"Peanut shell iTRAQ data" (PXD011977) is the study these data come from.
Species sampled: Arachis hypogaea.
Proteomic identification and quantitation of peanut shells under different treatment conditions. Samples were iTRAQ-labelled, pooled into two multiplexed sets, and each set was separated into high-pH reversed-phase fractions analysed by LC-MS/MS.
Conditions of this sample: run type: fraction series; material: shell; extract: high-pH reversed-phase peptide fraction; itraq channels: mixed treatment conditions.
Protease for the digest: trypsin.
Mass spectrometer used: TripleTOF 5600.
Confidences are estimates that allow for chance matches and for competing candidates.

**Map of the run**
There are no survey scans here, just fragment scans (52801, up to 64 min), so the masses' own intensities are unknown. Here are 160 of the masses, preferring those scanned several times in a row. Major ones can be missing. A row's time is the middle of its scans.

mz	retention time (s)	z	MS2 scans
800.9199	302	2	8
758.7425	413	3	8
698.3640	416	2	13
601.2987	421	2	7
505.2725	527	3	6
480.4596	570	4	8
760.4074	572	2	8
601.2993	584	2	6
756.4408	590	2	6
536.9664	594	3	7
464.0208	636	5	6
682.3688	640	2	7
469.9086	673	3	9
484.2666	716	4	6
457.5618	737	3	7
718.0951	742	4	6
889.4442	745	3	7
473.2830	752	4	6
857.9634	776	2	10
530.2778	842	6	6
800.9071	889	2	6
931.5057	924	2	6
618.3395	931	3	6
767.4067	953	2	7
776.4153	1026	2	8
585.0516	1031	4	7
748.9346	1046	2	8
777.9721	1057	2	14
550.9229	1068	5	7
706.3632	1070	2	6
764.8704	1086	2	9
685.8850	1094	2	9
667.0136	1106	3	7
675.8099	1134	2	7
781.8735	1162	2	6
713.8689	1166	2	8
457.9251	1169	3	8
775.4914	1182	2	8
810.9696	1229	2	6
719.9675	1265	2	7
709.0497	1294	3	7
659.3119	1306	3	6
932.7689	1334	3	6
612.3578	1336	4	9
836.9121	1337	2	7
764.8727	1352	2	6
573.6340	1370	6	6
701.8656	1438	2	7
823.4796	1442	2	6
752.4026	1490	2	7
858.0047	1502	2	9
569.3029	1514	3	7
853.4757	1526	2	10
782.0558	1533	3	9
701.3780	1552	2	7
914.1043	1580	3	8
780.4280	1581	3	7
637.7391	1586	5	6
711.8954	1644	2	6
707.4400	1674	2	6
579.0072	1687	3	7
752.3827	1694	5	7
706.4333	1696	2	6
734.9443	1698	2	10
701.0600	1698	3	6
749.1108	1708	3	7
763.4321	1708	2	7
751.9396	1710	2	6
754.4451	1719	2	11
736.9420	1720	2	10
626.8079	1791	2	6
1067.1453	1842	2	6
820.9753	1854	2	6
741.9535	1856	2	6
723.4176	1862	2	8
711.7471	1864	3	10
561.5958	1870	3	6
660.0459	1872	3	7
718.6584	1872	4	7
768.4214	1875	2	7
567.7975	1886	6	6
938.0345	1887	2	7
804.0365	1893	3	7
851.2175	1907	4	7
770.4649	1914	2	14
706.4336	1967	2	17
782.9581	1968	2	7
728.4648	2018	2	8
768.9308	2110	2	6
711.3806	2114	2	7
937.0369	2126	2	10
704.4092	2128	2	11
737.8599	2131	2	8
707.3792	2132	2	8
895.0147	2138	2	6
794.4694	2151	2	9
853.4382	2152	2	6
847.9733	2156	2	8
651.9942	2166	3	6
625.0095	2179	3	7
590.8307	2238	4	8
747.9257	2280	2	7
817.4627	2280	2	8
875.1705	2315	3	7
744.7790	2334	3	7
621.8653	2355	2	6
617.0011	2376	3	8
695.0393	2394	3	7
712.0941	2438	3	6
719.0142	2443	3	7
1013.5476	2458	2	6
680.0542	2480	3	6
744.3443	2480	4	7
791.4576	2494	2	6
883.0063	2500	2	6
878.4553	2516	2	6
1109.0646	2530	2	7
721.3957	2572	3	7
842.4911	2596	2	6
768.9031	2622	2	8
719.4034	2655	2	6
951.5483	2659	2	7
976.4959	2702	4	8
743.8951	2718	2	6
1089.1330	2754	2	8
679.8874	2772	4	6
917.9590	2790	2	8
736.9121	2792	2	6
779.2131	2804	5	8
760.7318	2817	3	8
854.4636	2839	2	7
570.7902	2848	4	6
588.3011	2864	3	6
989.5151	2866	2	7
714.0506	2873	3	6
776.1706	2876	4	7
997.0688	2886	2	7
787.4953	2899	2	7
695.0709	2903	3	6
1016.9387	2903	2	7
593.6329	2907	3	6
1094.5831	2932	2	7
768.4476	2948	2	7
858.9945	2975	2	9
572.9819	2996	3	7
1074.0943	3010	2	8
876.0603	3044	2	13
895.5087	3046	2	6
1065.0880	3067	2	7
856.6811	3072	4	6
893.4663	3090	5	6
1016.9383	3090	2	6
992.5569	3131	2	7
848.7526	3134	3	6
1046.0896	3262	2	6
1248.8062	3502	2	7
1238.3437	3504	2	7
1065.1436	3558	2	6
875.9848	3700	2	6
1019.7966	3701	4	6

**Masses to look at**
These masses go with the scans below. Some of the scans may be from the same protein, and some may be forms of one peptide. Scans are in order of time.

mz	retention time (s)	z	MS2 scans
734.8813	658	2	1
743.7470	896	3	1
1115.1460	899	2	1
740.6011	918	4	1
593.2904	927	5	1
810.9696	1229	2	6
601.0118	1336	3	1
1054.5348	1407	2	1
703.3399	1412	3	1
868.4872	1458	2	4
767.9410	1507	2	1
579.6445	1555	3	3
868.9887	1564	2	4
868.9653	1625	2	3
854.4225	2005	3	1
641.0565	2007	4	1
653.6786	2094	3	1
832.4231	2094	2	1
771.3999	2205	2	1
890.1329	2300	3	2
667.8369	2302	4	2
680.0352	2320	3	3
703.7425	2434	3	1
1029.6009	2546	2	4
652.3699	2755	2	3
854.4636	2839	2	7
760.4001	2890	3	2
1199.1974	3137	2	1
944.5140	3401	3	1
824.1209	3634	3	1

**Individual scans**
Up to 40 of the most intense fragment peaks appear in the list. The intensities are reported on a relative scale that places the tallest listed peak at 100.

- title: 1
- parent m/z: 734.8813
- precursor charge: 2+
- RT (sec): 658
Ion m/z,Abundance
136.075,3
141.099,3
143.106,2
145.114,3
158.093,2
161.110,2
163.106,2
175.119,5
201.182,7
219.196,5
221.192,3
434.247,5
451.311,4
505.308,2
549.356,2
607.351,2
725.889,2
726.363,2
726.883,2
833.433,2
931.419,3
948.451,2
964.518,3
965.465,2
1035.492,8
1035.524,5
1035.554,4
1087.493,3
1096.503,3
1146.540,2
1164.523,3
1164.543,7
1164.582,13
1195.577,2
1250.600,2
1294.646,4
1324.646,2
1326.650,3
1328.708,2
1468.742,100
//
Potential peptides: {"[iTRAQ8plex]-EANNESFVVR": "probable, 90%"}
Annotated peaks: 158.093 y1-NH3; 175.119 y1; 434.247 b1; 607.351 y5; 725.889 prec-H2O²⁺; 726.363 prec-NH3²⁺; 931.419 b6-H2O; 1035.524 y9; 1096.503 b7; 1195.577 b8; 1294.646 b9

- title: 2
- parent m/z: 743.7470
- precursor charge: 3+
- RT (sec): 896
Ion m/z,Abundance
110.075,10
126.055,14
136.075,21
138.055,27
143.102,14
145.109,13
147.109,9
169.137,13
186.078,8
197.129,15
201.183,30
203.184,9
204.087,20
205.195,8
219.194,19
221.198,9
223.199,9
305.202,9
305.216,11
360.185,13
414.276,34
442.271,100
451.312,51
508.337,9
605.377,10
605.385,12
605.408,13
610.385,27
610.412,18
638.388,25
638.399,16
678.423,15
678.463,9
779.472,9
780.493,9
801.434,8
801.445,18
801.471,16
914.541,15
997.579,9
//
Potential peptides: {"[iTRAQ8plex]-HPVYITQGSYTNIK[iTRAQ8plex]": "probable, 90%"}
Annotated peaks: 136.075 immonium Y; 414.276 a1; 442.271 b1; 451.312 y1; 610.385 a3; 638.388 b3; 801.445 b4; 914.541 b5; 997.579 b6-H2O

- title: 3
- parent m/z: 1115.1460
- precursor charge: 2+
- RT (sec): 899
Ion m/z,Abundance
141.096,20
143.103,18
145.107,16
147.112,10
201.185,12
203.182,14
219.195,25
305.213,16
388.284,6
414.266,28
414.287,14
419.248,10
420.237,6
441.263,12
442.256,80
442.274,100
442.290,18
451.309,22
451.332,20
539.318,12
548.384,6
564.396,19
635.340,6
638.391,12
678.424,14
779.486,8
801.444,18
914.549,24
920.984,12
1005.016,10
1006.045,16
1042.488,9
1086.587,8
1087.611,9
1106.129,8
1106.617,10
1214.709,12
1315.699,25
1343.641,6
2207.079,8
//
Same neutral mass as scan 2, at another charge and at about the same time. Shared peaks include scan 2's b1, b3, b4, b5 and y1.
Potential peptides: {"[iTRAQ8plex]-HPVYITQGSYTNIK[iTRAQ8plex]": "secure, 99%"}
Annotated peaks: 414.266 a1; 442.274 b1; 451.309 y1; 539.318 b2; 564.396 y2; 635.340 b9-H2O²⁺; 638.391 b3; 779.486 y4; 801.444 b4; 914.549 b5; 1086.587 y7; 1106.129 prec-H2O²⁺; 1106.617 prec-NH3²⁺; 1315.699 y9

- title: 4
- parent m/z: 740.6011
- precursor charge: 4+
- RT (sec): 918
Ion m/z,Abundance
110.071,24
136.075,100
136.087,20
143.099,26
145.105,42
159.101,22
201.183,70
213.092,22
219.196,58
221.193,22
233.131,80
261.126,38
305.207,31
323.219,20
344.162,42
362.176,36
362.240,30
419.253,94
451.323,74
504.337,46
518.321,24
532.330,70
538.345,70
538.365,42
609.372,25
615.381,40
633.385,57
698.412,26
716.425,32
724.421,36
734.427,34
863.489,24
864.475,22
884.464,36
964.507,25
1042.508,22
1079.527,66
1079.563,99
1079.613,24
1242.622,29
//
Potential peptides: {"[iTRAQ8plex]-GGITTETDYPYTAQDGTC[Carbamidomethyl]DASK[iTRAQ8plex]": "secure, 99%"}
Annotated peaks: 136.075 immonium Y; 362.240 b1; 419.253 b2; 451.323 y1; 504.337 a3; 532.330 b3; 538.345 y2; 615.381 b4-H2O; 633.385 b4; 716.425 b5-H2O; 724.421 y4; 734.427 b5; 863.489 b6; 964.507 b7; 1042.508 y7; 1079.563 b8; 1242.622 b9

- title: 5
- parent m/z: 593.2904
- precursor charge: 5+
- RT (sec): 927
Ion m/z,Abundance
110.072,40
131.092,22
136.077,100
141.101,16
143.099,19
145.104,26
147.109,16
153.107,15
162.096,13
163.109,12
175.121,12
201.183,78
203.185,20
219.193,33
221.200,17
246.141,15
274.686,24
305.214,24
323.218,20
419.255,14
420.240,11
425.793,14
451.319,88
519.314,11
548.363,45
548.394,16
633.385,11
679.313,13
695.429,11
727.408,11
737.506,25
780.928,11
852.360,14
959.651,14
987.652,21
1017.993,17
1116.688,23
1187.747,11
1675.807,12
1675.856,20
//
Potential peptides: {"[iTRAQ8plex]-GGITTETDYPYTAQDGTC[Carbamidomethyl]DASK[iTRAQ8plex] as its M+3 isotope": "uncertain, 55%"}
Annotated peaks: 136.077 immonium Y; 305.214 intact tag; 419.255 b2; 451.319 y1; 633.385 b4

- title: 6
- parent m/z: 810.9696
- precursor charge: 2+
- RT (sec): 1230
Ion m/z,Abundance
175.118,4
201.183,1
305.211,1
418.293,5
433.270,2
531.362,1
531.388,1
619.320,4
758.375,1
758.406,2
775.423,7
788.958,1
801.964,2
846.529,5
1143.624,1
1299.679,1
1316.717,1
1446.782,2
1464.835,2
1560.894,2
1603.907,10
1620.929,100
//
Potential peptides: {"[iTRAQ8plex]-LITVDRPFAER": "secure, 99%"}
Annotated peaks: 175.118 y1; 305.211 intact tag; 418.293 b1; 531.388 b2; 619.320 y5; 758.406 y6-NH3; 775.423 y6; 801.964 prec-H2O²⁺; 846.529 b5

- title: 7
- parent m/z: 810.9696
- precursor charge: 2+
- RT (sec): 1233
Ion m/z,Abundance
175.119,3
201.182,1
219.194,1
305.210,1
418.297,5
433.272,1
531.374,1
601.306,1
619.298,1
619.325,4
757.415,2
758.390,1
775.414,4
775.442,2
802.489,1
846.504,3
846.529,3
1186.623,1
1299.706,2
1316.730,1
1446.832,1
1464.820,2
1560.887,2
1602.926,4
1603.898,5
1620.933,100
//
The same precursor as scan 6 and at about the same time. Recurring here: that scan's b1, b5, y1, y5 and y6.
Potential peptides: {"[iTRAQ8plex]-LITVDRPFAER": "secure, 99%"}
Annotated peaks: 175.119 y1; 418.297 b1; 531.374 b2; 601.306 y5-H2O; 619.325 y5; 757.415 y6-H2O; 758.390 y6-NH3; 775.414 y6; 846.529 b5; 1186.623 y10-NH3; 1446.832 b10; 1620.933 prec

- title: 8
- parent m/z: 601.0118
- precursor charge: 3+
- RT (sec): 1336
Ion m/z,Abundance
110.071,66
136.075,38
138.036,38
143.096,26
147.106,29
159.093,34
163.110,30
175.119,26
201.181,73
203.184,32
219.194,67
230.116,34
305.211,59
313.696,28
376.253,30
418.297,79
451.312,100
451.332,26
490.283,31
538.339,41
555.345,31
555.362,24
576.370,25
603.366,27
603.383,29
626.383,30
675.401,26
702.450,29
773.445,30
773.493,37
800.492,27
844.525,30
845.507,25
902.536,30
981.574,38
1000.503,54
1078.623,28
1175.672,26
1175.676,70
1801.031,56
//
Potential peptides: {"[iTRAQ8plex]-IHAPPHAVWSILR": "secure, 99%"}
Annotated peaks: 110.071 immonium H; 159.093 immonium W; 175.119 y1; 305.211 intact tag; 313.696 b3²⁺; 418.297 b1; 555.362 b2; 626.383 b3; 981.574 y8; 1078.623 y9; 1175.672 y10

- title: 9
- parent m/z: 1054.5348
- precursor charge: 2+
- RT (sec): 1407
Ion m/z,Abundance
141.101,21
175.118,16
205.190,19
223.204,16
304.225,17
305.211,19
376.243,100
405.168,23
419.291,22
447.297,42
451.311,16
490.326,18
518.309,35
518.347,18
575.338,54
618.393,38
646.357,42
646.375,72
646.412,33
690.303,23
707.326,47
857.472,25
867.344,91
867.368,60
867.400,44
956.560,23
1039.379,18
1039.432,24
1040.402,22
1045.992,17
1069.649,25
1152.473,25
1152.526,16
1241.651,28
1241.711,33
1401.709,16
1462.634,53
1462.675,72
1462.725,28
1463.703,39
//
Potential peptides: {"[iTRAQ8plex]-AAAGAPNVLGDC[Carbamidomethyl]PFC[Carbamidomethyl]QR": "secure, 99%"}
Annotated peaks: 175.118 y1; 305.211 intact tag; 376.243 b1; 419.291 a2; 490.326 a3; 575.338 b4; 646.375 b5; 690.303 y5-NH3; 707.326 y5; 857.472 b7; 867.368 y6; 956.560 b8; 1045.992 prec-NH3²⁺; 1069.649 b9; 1152.473 y9; 1401.709 b12; 1462.675 y12

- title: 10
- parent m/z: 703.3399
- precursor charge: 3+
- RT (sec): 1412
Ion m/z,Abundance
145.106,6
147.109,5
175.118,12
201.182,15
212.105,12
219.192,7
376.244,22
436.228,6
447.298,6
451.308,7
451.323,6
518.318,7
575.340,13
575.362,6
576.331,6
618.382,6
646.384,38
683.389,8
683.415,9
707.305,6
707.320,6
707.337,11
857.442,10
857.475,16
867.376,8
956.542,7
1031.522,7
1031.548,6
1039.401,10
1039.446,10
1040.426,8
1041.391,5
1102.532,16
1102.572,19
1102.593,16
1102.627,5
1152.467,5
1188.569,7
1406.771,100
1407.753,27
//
Same neutral mass as scan 9, at another charge and at about the same time. Recurring here: that scan's b1, b4, b5, b7, b8, y1, y5 and y6.
Potential peptides: {"[iTRAQ8plex]-AAAGAPNVLGDC[Carbamidomethyl]PFC[Carbamidomethyl]QR": "secure, 99%"}
Annotated peaks: 175.118 y1; 376.244 b1; 518.318 b3; 575.340 b4; 618.382 a5; 646.384 b5; 707.337 y5; 857.475 b7; 867.376 y6; 956.542 b8; 1039.401 y8

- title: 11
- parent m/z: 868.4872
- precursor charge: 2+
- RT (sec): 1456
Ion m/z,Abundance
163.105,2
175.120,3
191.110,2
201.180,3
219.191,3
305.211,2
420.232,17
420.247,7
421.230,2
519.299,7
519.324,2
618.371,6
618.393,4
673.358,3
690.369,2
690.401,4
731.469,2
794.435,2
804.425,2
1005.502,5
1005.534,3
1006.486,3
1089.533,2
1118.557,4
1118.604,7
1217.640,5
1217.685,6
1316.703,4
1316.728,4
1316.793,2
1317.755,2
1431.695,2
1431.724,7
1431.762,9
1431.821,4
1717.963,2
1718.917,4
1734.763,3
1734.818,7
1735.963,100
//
Potential peptides: {"[iTRAQ8plex]-DVVISNNPFISAR": "favoured, 65%", "[iTRAQ8plex]-DVVISNNPSIFAR": "outside chance, 25%"}
Another sequence also explains some of the peaks.
Annotated peaks, taking the likeliest candidate: 175.120 y1; 305.211 intact tag; 420.232 b1; 519.299 b2; 618.371 b3; 673.358 y6-NH3; 690.401 y6; 731.469 b4; 804.425 y7; 1005.502 y9; 1118.604 y10; 1217.685 y11; 1316.728 y12; 1735.963 prec

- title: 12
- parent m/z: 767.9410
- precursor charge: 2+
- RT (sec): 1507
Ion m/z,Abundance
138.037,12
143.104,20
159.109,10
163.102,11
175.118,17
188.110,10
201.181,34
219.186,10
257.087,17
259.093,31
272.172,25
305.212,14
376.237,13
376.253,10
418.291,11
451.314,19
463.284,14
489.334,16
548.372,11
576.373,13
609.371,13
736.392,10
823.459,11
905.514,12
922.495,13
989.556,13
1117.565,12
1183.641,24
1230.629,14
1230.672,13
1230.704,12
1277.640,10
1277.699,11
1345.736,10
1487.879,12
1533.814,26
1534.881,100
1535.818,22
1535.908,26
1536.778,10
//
Potential peptides: {"[iTRAQ8plex]-LQNYVVIEPR": "probable, 90%"}
Annotated peaks: 175.118 y1; 272.172 y2; 305.212 intact tag; 418.291 b1; 823.459 b4; 905.514 b5-NH3; 989.556 y8; 1534.881 prec

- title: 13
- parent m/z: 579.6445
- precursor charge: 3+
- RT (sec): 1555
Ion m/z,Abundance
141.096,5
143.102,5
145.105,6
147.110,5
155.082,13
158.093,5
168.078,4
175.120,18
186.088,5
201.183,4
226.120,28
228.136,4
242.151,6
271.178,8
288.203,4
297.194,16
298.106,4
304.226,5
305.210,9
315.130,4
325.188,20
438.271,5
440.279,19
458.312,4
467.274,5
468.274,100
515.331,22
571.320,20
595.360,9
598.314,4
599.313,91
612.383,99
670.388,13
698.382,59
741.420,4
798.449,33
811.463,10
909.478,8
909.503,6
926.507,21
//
Potential peptides: {"[iTRAQ8plex]-YMVIQGEPGAVIR": "secure, 99%"}
Annotated peaks: 155.082 PG internal; 158.093 y1-NH3; 175.120 y1; 186.088 QG internal; 226.120 PGA internal; 228.136 GAV internal; 242.151 IQ internal; 271.178 y2-NH3; 288.203 y2; 305.210 intact tag; 315.130 QGE internal; 325.188 PGAV internal; 438.271 PGAVI internal; 440.279 a1; 458.312 y4; 468.274 b1; 515.331 y5; 571.320 a2; 595.360 y6-NH3; 599.313 b2; 612.383 y6; 670.388 a3; 698.382 b3; 741.420 y7; 798.449 y8; 811.463 b4; 909.478 y9-NH3; 926.507 y9

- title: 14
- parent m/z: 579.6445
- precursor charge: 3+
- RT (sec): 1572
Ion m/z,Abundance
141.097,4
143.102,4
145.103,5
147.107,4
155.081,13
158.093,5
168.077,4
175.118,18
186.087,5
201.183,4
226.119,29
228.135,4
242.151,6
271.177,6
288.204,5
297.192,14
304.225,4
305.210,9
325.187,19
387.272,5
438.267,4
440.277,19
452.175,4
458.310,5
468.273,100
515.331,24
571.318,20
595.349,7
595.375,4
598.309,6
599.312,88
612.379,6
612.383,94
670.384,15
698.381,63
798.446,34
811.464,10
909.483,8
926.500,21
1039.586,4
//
Same precursor as scan 13 and at about the same time. Shared peaks include that scan's b4, y1, y2, y4, y5, y6, y8 and y9.
Potential peptides: {"[iTRAQ8plex]-YMVIQGEPGAVIR": "secure, 99%"}
Annotated peaks: 155.081 PG internal; 158.093 y1-NH3; 175.118 y1; 186.087 QG internal; 226.119 PGA internal; 228.135 GAV internal; 242.151 IQ internal; 271.177 y2-NH3; 288.204 y2; 305.210 intact tag; 325.187 PGAV internal; 387.272 y3; 438.267 PGAVI internal; 440.277 a1; 458.310 y4; 468.273 b1; 515.331 y5; 571.318 a2; 595.349 y6-NH3; 599.312 b2; 612.383 y6; 670.384 a3; 698.381 b3; 798.446 y8; 811.464 b4; 909.483 y9-NH3; 926.500 y9; 1039.586 y10

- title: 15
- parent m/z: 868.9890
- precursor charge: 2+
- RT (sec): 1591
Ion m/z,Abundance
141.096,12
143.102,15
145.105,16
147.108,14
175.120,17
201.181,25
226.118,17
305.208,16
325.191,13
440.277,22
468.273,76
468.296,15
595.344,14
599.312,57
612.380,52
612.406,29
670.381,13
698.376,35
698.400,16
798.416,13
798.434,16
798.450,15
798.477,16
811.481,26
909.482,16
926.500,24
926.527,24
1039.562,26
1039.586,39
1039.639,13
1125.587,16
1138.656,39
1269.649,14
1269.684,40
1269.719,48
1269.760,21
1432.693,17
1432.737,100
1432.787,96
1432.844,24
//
The same neutral mass as scan 13, in a different charge state. Recurring here: scan 13's b1, b2, b3, b4, y1, y6, y8 and y9.
Potential peptides: {"[iTRAQ8plex]-YMVIQGEPGAVIR": "secure, 99%"}
Annotated peaks: 175.120 y1; 226.118 PGA internal; 440.277 a1; 468.273 b1; 595.344 y6-NH3; 599.312 b2; 612.380 y6; 670.381 a3; 698.376 b3; 798.450 y8; 811.481 b4; 909.482 y9-NH3; 926.500 y9; 1039.586 y10; 1125.587 b7; 1138.656 y11; 1269.684 y12; 1432.737 b11-NH3

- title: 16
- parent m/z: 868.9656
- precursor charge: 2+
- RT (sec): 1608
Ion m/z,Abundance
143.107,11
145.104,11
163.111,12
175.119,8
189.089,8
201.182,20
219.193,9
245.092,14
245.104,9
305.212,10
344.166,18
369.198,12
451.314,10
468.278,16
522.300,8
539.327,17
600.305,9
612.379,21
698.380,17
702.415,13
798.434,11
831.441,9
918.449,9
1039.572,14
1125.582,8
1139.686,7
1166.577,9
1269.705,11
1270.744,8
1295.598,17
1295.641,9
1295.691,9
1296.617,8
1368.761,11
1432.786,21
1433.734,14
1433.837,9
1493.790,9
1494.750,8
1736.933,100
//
The same neutral mass as scan 13, in a different charge state. Shared peaks include scan 13's b1, b3, y1, y6 and y8.
Potential peptides: {"[iTRAQ8plex]-YMVIQGEPGAVIR": "probable, 90%"}
Annotated peaks: 175.119 y1; 305.212 intact tag; 468.278 b1; 612.379 y6; 698.380 b3; 798.434 y8; 1039.572 y10; 1125.582 b7; 1269.705 y12

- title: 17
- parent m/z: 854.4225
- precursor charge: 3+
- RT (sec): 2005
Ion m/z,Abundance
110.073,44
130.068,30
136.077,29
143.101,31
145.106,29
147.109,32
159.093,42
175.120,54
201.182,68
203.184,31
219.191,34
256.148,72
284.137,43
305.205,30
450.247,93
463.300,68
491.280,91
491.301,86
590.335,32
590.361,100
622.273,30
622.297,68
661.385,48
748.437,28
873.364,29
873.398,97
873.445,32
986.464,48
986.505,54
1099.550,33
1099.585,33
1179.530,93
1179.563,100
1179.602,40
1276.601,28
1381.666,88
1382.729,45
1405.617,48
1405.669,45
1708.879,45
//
Potential peptides: {"[iTRAQ8plex]-WVASNDSDPWILNHGDFQR": "secure, 99%"}
Annotated peaks: 110.073 immonium H; 159.093 immonium W; 175.120 y1; 450.247 y3; 463.300 a1; 491.301 b1; 590.361 b2; 622.297 y5; 661.385 b3; 748.437 b4; 873.398 y7; 986.464 y8; 1099.550 y9; 1179.563 b8; 1276.601 b9

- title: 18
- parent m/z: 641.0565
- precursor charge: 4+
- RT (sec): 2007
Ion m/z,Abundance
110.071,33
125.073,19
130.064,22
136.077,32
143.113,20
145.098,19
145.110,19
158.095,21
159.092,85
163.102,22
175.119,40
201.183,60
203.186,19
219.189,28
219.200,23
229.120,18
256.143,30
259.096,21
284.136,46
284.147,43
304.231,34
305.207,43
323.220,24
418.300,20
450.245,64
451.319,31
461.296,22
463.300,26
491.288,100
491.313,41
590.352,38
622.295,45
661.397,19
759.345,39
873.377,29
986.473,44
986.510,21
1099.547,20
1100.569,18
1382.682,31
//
The same neutral mass as scan 17, in a different charge state and at about the same time. Shared peaks include scan 17's b1, b2, b3, y1, y3, y5, y8 and y9.
Potential peptides: {"[iTRAQ8plex]-WVASNDSDPWILNHGDFQR": "secure, 99%"}
Annotated peaks: 110.071 immonium H; 158.095 y1-NH3; 159.092 immonium W; 175.119 y1; 256.143 PW-CO internal; 284.136 PW internal; 450.245 y3; 463.300 a1; 491.288 b1; 590.352 b2; 622.295 y5; 661.397 b3; 759.345 y6; 873.377 y7; 986.473 y8; 1099.547 y9; 1382.682 y11

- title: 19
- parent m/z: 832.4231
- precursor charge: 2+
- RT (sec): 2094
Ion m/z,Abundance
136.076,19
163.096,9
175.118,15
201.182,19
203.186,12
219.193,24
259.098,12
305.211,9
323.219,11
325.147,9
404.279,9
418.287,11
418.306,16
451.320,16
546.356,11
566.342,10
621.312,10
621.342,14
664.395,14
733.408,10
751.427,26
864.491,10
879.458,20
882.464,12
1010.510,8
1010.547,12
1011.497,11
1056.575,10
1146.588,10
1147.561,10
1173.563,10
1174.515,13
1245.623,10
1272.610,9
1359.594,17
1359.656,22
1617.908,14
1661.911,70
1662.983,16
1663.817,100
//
Potential peptides: {"[iTRAQ8plex]-SNFQFDFGLER": "probable, 90%"}
Annotated peaks: 175.118 y1; 305.211 intact tag; 621.342 y5; 1011.497 y8; 1173.563 b7-NH3; 1272.610 y10

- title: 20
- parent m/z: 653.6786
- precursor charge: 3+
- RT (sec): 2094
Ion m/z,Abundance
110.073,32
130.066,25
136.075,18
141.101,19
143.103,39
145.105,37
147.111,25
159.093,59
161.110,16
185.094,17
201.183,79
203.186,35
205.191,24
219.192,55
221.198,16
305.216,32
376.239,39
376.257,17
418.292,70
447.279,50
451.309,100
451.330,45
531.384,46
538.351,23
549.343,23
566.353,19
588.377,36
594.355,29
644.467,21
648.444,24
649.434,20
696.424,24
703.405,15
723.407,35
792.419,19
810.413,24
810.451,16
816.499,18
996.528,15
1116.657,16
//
Potential peptides: {"[iTRAQ8plex]-AAFESWFIDHK[iTRAQ8plex]": "secure, 99%"}
Annotated peaks: 110.073 immonium H; 159.093 immonium W; 305.216 intact tag; 376.257 b1; 447.279 b2; 451.330 y1; 566.353 a3; 588.377 y2; 594.355 b3; 703.405 y3; 723.407 b4; 792.419 y10²⁺; 810.451 b5; 816.499 y4; 996.528 b6

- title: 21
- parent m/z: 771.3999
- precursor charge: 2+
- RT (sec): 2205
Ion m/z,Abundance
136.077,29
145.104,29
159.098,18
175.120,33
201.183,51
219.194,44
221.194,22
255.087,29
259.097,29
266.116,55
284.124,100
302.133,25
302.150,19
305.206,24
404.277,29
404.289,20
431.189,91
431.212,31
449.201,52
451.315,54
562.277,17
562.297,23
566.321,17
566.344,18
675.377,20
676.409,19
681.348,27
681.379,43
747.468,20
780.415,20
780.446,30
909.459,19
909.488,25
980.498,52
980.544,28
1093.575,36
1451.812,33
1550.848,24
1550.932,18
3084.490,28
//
Potential peptides: {"[Acetyl]-ASTFIAEVDDK[iTRAQ8plex]": "secure, 99%"}
Annotated peaks: 284.124 b3-H2O; 302.133 b3; 431.189 b4-H2O; 449.201 b4; 451.315 y1; 562.297 b5; 566.344 y2; 681.379 y3; 780.446 y4; 909.488 y5

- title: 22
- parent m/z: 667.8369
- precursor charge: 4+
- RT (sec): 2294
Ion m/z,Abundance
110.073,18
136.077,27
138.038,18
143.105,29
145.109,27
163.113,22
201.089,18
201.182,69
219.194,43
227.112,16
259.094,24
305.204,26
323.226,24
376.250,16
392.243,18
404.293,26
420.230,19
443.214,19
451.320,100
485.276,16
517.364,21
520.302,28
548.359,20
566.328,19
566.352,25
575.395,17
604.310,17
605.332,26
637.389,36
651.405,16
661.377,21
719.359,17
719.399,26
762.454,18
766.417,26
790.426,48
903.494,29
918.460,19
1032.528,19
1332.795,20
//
Potential peptides: {"[iTRAQ8plex]-SQAQALEEALDVDDLEADK[iTRAQ8plex]": "probable, 90%"}
Annotated peaks: 392.243 b1; 443.214 ALEE internal; 451.320 y1; 520.302 b2; 566.352 y2; 637.389 y3; 719.399 b4; 766.417 y4; 790.426 b5

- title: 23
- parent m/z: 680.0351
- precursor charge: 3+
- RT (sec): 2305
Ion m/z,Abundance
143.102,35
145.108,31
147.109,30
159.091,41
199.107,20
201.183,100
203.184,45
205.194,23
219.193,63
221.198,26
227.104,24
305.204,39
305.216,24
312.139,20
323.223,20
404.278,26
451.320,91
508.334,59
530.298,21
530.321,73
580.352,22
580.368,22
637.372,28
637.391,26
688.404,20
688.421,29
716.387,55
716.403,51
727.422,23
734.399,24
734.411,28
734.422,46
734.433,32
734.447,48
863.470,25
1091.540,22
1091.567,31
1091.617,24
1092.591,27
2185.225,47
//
Potential peptides: {"[iTRAQ8plex]-PQWFLDVNPEGK[iTRAQ8plex]": "secure, 99%"}
Annotated peaks: 159.091 immonium W; 451.320 y1; 508.334 y2; 530.321 b2; 637.391 y3; 688.404 a3; 716.403 b3; 734.433 y4; 863.470 b4; 1091.567 b6

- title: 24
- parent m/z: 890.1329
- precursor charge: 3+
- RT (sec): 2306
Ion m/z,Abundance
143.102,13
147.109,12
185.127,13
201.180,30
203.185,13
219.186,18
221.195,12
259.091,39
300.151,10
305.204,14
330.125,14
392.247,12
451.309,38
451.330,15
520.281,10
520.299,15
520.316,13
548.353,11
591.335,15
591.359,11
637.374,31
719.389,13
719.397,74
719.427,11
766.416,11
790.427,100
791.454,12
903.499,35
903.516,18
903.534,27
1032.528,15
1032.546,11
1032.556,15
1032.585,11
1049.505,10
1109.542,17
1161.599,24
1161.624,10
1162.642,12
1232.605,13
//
The same neutral mass as scan 22, in a different charge state and at about the same time. Recurring here: that scan's b1, b2, b4, b5, y1, y3 and y4.
Potential peptides: {"[iTRAQ8plex]-SQAQALEEALDVDDLEADK[iTRAQ8plex]": "secure, 99%"}
Annotated peaks: 185.127 AL internal; 259.091 EE internal; 300.151 ALD internal; 330.125 EEA internal; 392.247 b1; 451.309 y1; 520.299 b2; 591.335 b3; 637.374 y3; 719.397 b4; 766.416 y4; 790.427 b5; 903.516 b6; 1032.556 b7; 1109.542 y7; 1161.599 b8

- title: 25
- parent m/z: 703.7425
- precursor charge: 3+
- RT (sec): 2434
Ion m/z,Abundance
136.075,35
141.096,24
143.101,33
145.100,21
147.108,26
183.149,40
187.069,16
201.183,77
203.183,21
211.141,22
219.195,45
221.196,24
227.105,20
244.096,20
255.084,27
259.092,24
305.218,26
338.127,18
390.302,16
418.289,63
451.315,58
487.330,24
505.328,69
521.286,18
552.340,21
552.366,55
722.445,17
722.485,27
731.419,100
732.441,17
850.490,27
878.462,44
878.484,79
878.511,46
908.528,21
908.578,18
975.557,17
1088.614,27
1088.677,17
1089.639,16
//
Potential peptides: {"[iTRAQ8plex]-LSPEFPIIGEGLTK[iTRAQ8plex]": "secure, 99%"}
Annotated peaks: 183.149 PI-CO internal; 187.069 GE internal; 211.141 PI internal; 390.302 a1; 418.289 b1; 451.315 y1; 505.328 b2; 552.366 y2; 722.485 y4; 731.419 b4; 850.490 a5; 878.484 b5; 908.528 y6; 975.557 b6; 1088.614 b7

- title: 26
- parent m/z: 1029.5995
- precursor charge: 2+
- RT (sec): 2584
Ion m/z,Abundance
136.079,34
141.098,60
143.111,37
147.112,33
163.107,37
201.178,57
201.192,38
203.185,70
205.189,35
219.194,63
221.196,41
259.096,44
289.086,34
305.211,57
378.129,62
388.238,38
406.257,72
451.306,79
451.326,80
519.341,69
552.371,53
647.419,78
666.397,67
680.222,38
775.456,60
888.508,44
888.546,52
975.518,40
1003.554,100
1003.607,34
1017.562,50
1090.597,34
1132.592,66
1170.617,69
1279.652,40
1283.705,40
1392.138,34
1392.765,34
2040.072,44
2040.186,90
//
Potential peptides: {"[iTRAQ8plex]-TLQQIDEFLNTK[iTRAQ8plex]": "secure, 99%"}
Annotated peaks: 305.211 intact tag; 406.257 b1; 451.326 y1; 519.341 b2; 552.371 y2; 666.397 y3; 775.456 b4; 888.546 b5; 1003.554 b6; 1132.592 b7; 1170.617 y7; 1279.652 b8; 1283.705 y8; 1392.765 b9

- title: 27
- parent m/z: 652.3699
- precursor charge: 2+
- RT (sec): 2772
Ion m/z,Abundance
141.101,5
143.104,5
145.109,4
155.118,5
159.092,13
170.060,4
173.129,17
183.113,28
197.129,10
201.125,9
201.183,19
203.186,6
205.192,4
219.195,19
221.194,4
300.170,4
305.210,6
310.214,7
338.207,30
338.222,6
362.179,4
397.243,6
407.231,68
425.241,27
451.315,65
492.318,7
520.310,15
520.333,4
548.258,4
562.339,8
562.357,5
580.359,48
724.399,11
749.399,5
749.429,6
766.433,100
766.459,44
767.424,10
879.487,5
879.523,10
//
Potential peptides: no confident match

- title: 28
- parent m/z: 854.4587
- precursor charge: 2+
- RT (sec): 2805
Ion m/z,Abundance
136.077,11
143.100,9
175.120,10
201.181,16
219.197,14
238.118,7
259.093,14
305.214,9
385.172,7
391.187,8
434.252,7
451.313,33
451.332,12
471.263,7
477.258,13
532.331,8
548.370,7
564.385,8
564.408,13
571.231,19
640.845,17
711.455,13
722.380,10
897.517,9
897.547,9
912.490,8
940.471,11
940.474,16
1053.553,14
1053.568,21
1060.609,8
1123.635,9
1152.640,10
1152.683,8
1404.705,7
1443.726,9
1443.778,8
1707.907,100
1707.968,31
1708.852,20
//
Potential peptides: {"[iTRAQ8plex]-EQIMALLVDSER": "probable, 90%"}
Annotated peaks: 175.120 y1; 305.214 intact tag; 391.187 y3; 434.252 b1

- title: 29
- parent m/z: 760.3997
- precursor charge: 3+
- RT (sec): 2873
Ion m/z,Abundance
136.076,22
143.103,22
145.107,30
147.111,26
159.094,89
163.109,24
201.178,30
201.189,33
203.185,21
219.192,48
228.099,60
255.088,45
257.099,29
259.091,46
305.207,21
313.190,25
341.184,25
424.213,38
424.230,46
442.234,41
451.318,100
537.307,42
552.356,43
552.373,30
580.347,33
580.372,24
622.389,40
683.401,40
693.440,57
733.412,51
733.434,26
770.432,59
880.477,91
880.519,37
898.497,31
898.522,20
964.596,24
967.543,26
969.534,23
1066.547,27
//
Potential peptides: {"[iTRAQ8plex]-IYIEGSLWDGFADGK[iTRAQ8plex]": "probable, 90%"}
Annotated peaks: 136.076 immonium Y; 159.094 immonium W; 451.318 y1; 880.477 y6-H2O; 880.519 b5; 898.497 y6; 967.543 b6

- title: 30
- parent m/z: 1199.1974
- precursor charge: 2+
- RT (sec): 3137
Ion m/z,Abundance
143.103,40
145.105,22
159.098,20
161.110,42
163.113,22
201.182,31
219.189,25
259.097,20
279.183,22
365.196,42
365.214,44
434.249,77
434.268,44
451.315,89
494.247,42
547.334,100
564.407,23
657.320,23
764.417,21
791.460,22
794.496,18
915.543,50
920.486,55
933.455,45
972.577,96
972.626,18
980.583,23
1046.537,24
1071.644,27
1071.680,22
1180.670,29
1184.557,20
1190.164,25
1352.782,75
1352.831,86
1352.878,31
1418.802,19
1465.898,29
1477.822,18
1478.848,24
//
Potential peptides: {"[iTRAQ8plex]-ELPFEPTVTVWETLK[iTRAQ8plex]": "secure, 99%"}
Annotated peaks: 434.249 b1; 451.315 y1; 547.334 b2; 564.407 y2; 791.460 b4; 794.496 y4; 920.486 b5; 980.583 y5; 1180.670 y7; 1190.164 prec-H2O²⁺; 1477.822 y10

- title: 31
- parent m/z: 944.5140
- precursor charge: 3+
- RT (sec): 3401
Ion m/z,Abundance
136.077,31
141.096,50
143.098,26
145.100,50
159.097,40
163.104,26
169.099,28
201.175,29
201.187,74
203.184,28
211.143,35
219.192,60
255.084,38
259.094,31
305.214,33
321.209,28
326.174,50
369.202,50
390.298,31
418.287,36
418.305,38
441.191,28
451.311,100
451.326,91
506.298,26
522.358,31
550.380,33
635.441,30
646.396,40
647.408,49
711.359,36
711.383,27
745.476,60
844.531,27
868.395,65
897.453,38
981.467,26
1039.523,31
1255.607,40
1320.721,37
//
Potential peptides: {"[iTRAQ8plex]-YQDWAATDPLDLFEAQIVK[iTRAQ8plex]": "probable, 90%"}
Annotated peaks: 136.077 immonium Y; 305.214 intact tag; 451.311 y1; 550.380 y2; 711.359 b3; 897.453 b4; 1039.523 b6; 1255.607 b8

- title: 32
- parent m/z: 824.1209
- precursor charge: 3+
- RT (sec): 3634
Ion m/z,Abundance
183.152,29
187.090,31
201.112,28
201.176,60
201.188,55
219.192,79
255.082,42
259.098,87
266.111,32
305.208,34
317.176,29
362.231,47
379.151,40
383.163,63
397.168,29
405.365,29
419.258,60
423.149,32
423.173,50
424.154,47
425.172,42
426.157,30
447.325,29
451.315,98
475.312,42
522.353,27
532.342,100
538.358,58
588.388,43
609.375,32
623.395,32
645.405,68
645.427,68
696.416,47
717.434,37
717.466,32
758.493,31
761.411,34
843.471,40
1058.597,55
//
Potential peptides: unassigned

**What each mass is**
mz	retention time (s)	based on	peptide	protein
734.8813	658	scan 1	[iTRAQ8plex]-EANNESFVVR	2-C-methyl-D-erythritol 4-phosphate cytidylyltransferase, chloroplastic (A0A445AYE6)
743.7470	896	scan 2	[iTRAQ8plex]-HPVYITQGSYTNIK[iTRAQ8plex]	2-C-methyl-D-erythritol 4-phosphate cytidylyltransferase, chloroplastic (A0A445AYE6)
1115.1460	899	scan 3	[iTRAQ8plex]-HPVYITQGSYTNIK[iTRAQ8plex]	2-C-methyl-D-erythritol 4-phosphate cytidylyltransferase, chloroplastic (A0A445AYE6)
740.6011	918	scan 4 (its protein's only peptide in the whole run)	[iTRAQ8plex]-GGITTETDYPYTAQDGTC[Carbamidomethyl]DASK[iTRAQ8plex]	Vignain (A0A445EQV5) (rests on one peptide)
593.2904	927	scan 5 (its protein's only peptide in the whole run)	[iTRAQ8plex]-GGITTETDYPYTAQDGTC[Carbamidomethyl]DASK[iTRAQ8plex] as its M+3 isotope (uncertain)	Vignain (A0A445EQV5), if the peptide is right (rests on one peptide)
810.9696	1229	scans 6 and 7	[iTRAQ8plex]-LITVDRPFAER	Nucleoside diphosphate kinase (Q45W80)
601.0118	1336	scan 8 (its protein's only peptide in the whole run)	[iTRAQ8plex]-IHAPPHAVWSILR	Abscisic acid receptor (A0A445ALZ2) (rests on one peptide)
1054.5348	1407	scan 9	[iTRAQ8plex]-AAAGAPNVLGDC[Carbamidomethyl]PFC[Carbamidomethyl]QR	Glutathione S-transferase (A0A444XU46)
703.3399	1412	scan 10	[iTRAQ8plex]-AAAGAPNVLGDC[Carbamidomethyl]PFC[Carbamidomethyl]QR	Glutathione S-transferase (A0A444XU46)
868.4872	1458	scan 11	[iTRAQ8plex]-DVVISNNPFISAR (uncertain)	-
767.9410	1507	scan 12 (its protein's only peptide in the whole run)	[iTRAQ8plex]-LQNYVVIEPR	Non-specific phospholipase (A0A445BND3) (rests on one peptide)
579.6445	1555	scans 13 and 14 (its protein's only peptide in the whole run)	[iTRAQ8plex]-YMVIQGEPGAVIR	Profilin (A0A444YZM4) (rests on one peptide)
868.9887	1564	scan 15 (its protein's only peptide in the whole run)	[iTRAQ8plex]-YMVIQGEPGAVIR	Profilin (A0A444YZM4) (rests on one peptide)
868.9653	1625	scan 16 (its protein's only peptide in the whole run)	[iTRAQ8plex]-YMVIQGEPGAVIR	Profilin (A0A444YZM4) (rests on one peptide)
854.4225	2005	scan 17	[iTRAQ8plex]-WVASNDSDPWILNHGDFQR	Alpha/beta hydrolase fold-3 domain-containing protein (A0A445D7C7)
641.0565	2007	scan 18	[iTRAQ8plex]-WVASNDSDPWILNHGDFQR	Alpha/beta hydrolase fold-3 domain-containing protein (A0A445D7C7)
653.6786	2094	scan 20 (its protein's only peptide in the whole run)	[iTRAQ8plex]-AAFESWFIDHK[iTRAQ8plex]	Purple acid phosphatase (A0A445EMV2) (rests on one peptide)
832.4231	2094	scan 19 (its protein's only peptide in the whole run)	[iTRAQ8plex]-SNFQFDFGLER	UBA domain-containing protein (A0A445CAK1) (rests on one peptide)
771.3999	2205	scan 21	[Acetyl]-ASTFIAEVDDK[iTRAQ8plex]	a variant or close relative of Alpha/beta hydrolase fold-3 domain-containing protein (A0A445D7C7)
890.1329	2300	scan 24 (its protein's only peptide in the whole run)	[iTRAQ8plex]-SQAQALEEALDVDDLEADK[iTRAQ8plex]	Eukaryotic translation initiation factor 3 subunit A (A0A444YMJ1) (rests on one peptide)
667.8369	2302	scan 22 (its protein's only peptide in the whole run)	[iTRAQ8plex]-SQAQALEEALDVDDLEADK[iTRAQ8plex]	Eukaryotic translation initiation factor 3 subunit A (A0A444YMJ1) (rests on one peptide)
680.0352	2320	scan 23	[iTRAQ8plex]-PQWFLDVNPEGK[iTRAQ8plex]	Glutathione S-transferase (A0A444XU46)
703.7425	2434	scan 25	[iTRAQ8plex]-LSPEFPIIGEGLTK[iTRAQ8plex]	C2 domain-containing protein (A0A445DQI9)
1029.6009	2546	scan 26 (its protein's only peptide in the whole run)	[iTRAQ8plex]-TLQQIDEFLNTK[iTRAQ8plex]	Rhodanese domain-containing protein (A0A445CPC8) (rests on one peptide)
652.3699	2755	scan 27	unknown	-
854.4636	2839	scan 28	[iTRAQ8plex]-EQIMALLVDSER	C2 domain-containing protein (A0A445DQI9)
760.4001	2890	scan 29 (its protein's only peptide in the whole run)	[iTRAQ8plex]-IYIEGSLWDGFADGK[iTRAQ8plex]	Lysosomal beta A mannosidase (A0A444YK12) (rests on one peptide)
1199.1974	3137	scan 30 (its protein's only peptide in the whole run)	[iTRAQ8plex]-ELPFEPTVTVWETLK[iTRAQ8plex]	DYW domain-containing protein (A0A444YCA4) (rests on one peptide)
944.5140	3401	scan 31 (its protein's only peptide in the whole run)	[iTRAQ8plex]-YQDWAATDPLDLFEAQIVK[iTRAQ8plex]	DNA topoisomerase (A0A445DKK9) (rests on one peptide)
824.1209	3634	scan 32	unknown	-

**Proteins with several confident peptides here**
- Scans 1, 2 and 3: 2 peptides of 2-C-methyl-D-erythritol 4-phosphate cytidylyltransferase, chloroplastic (Ahy_B01g056256, A0A445AYE6). These scans cover residues 256-265 and 312-325 of its 348 residues.
- Scans 9, 10 and 23: 2 peptides of Glutathione S-transferase (Ahy_B09g099553, A0A444XU46). These scans cover residues 9-25 and 48-59 of its 212 residues.
- Scans 17, 18 and 21: 2 peptides of Alpha/beta hydrolase fold-3 domain-containing protein (Ahy_A05g025005, A0A445D7C7) or of its close relatives.
- Scans 25 and 28: 2 peptides of C2 domain-containing protein (Ahy_A03g011334, A0A445DQI9). These scans cover residues 279-290 and 449-462 of its 469 residues.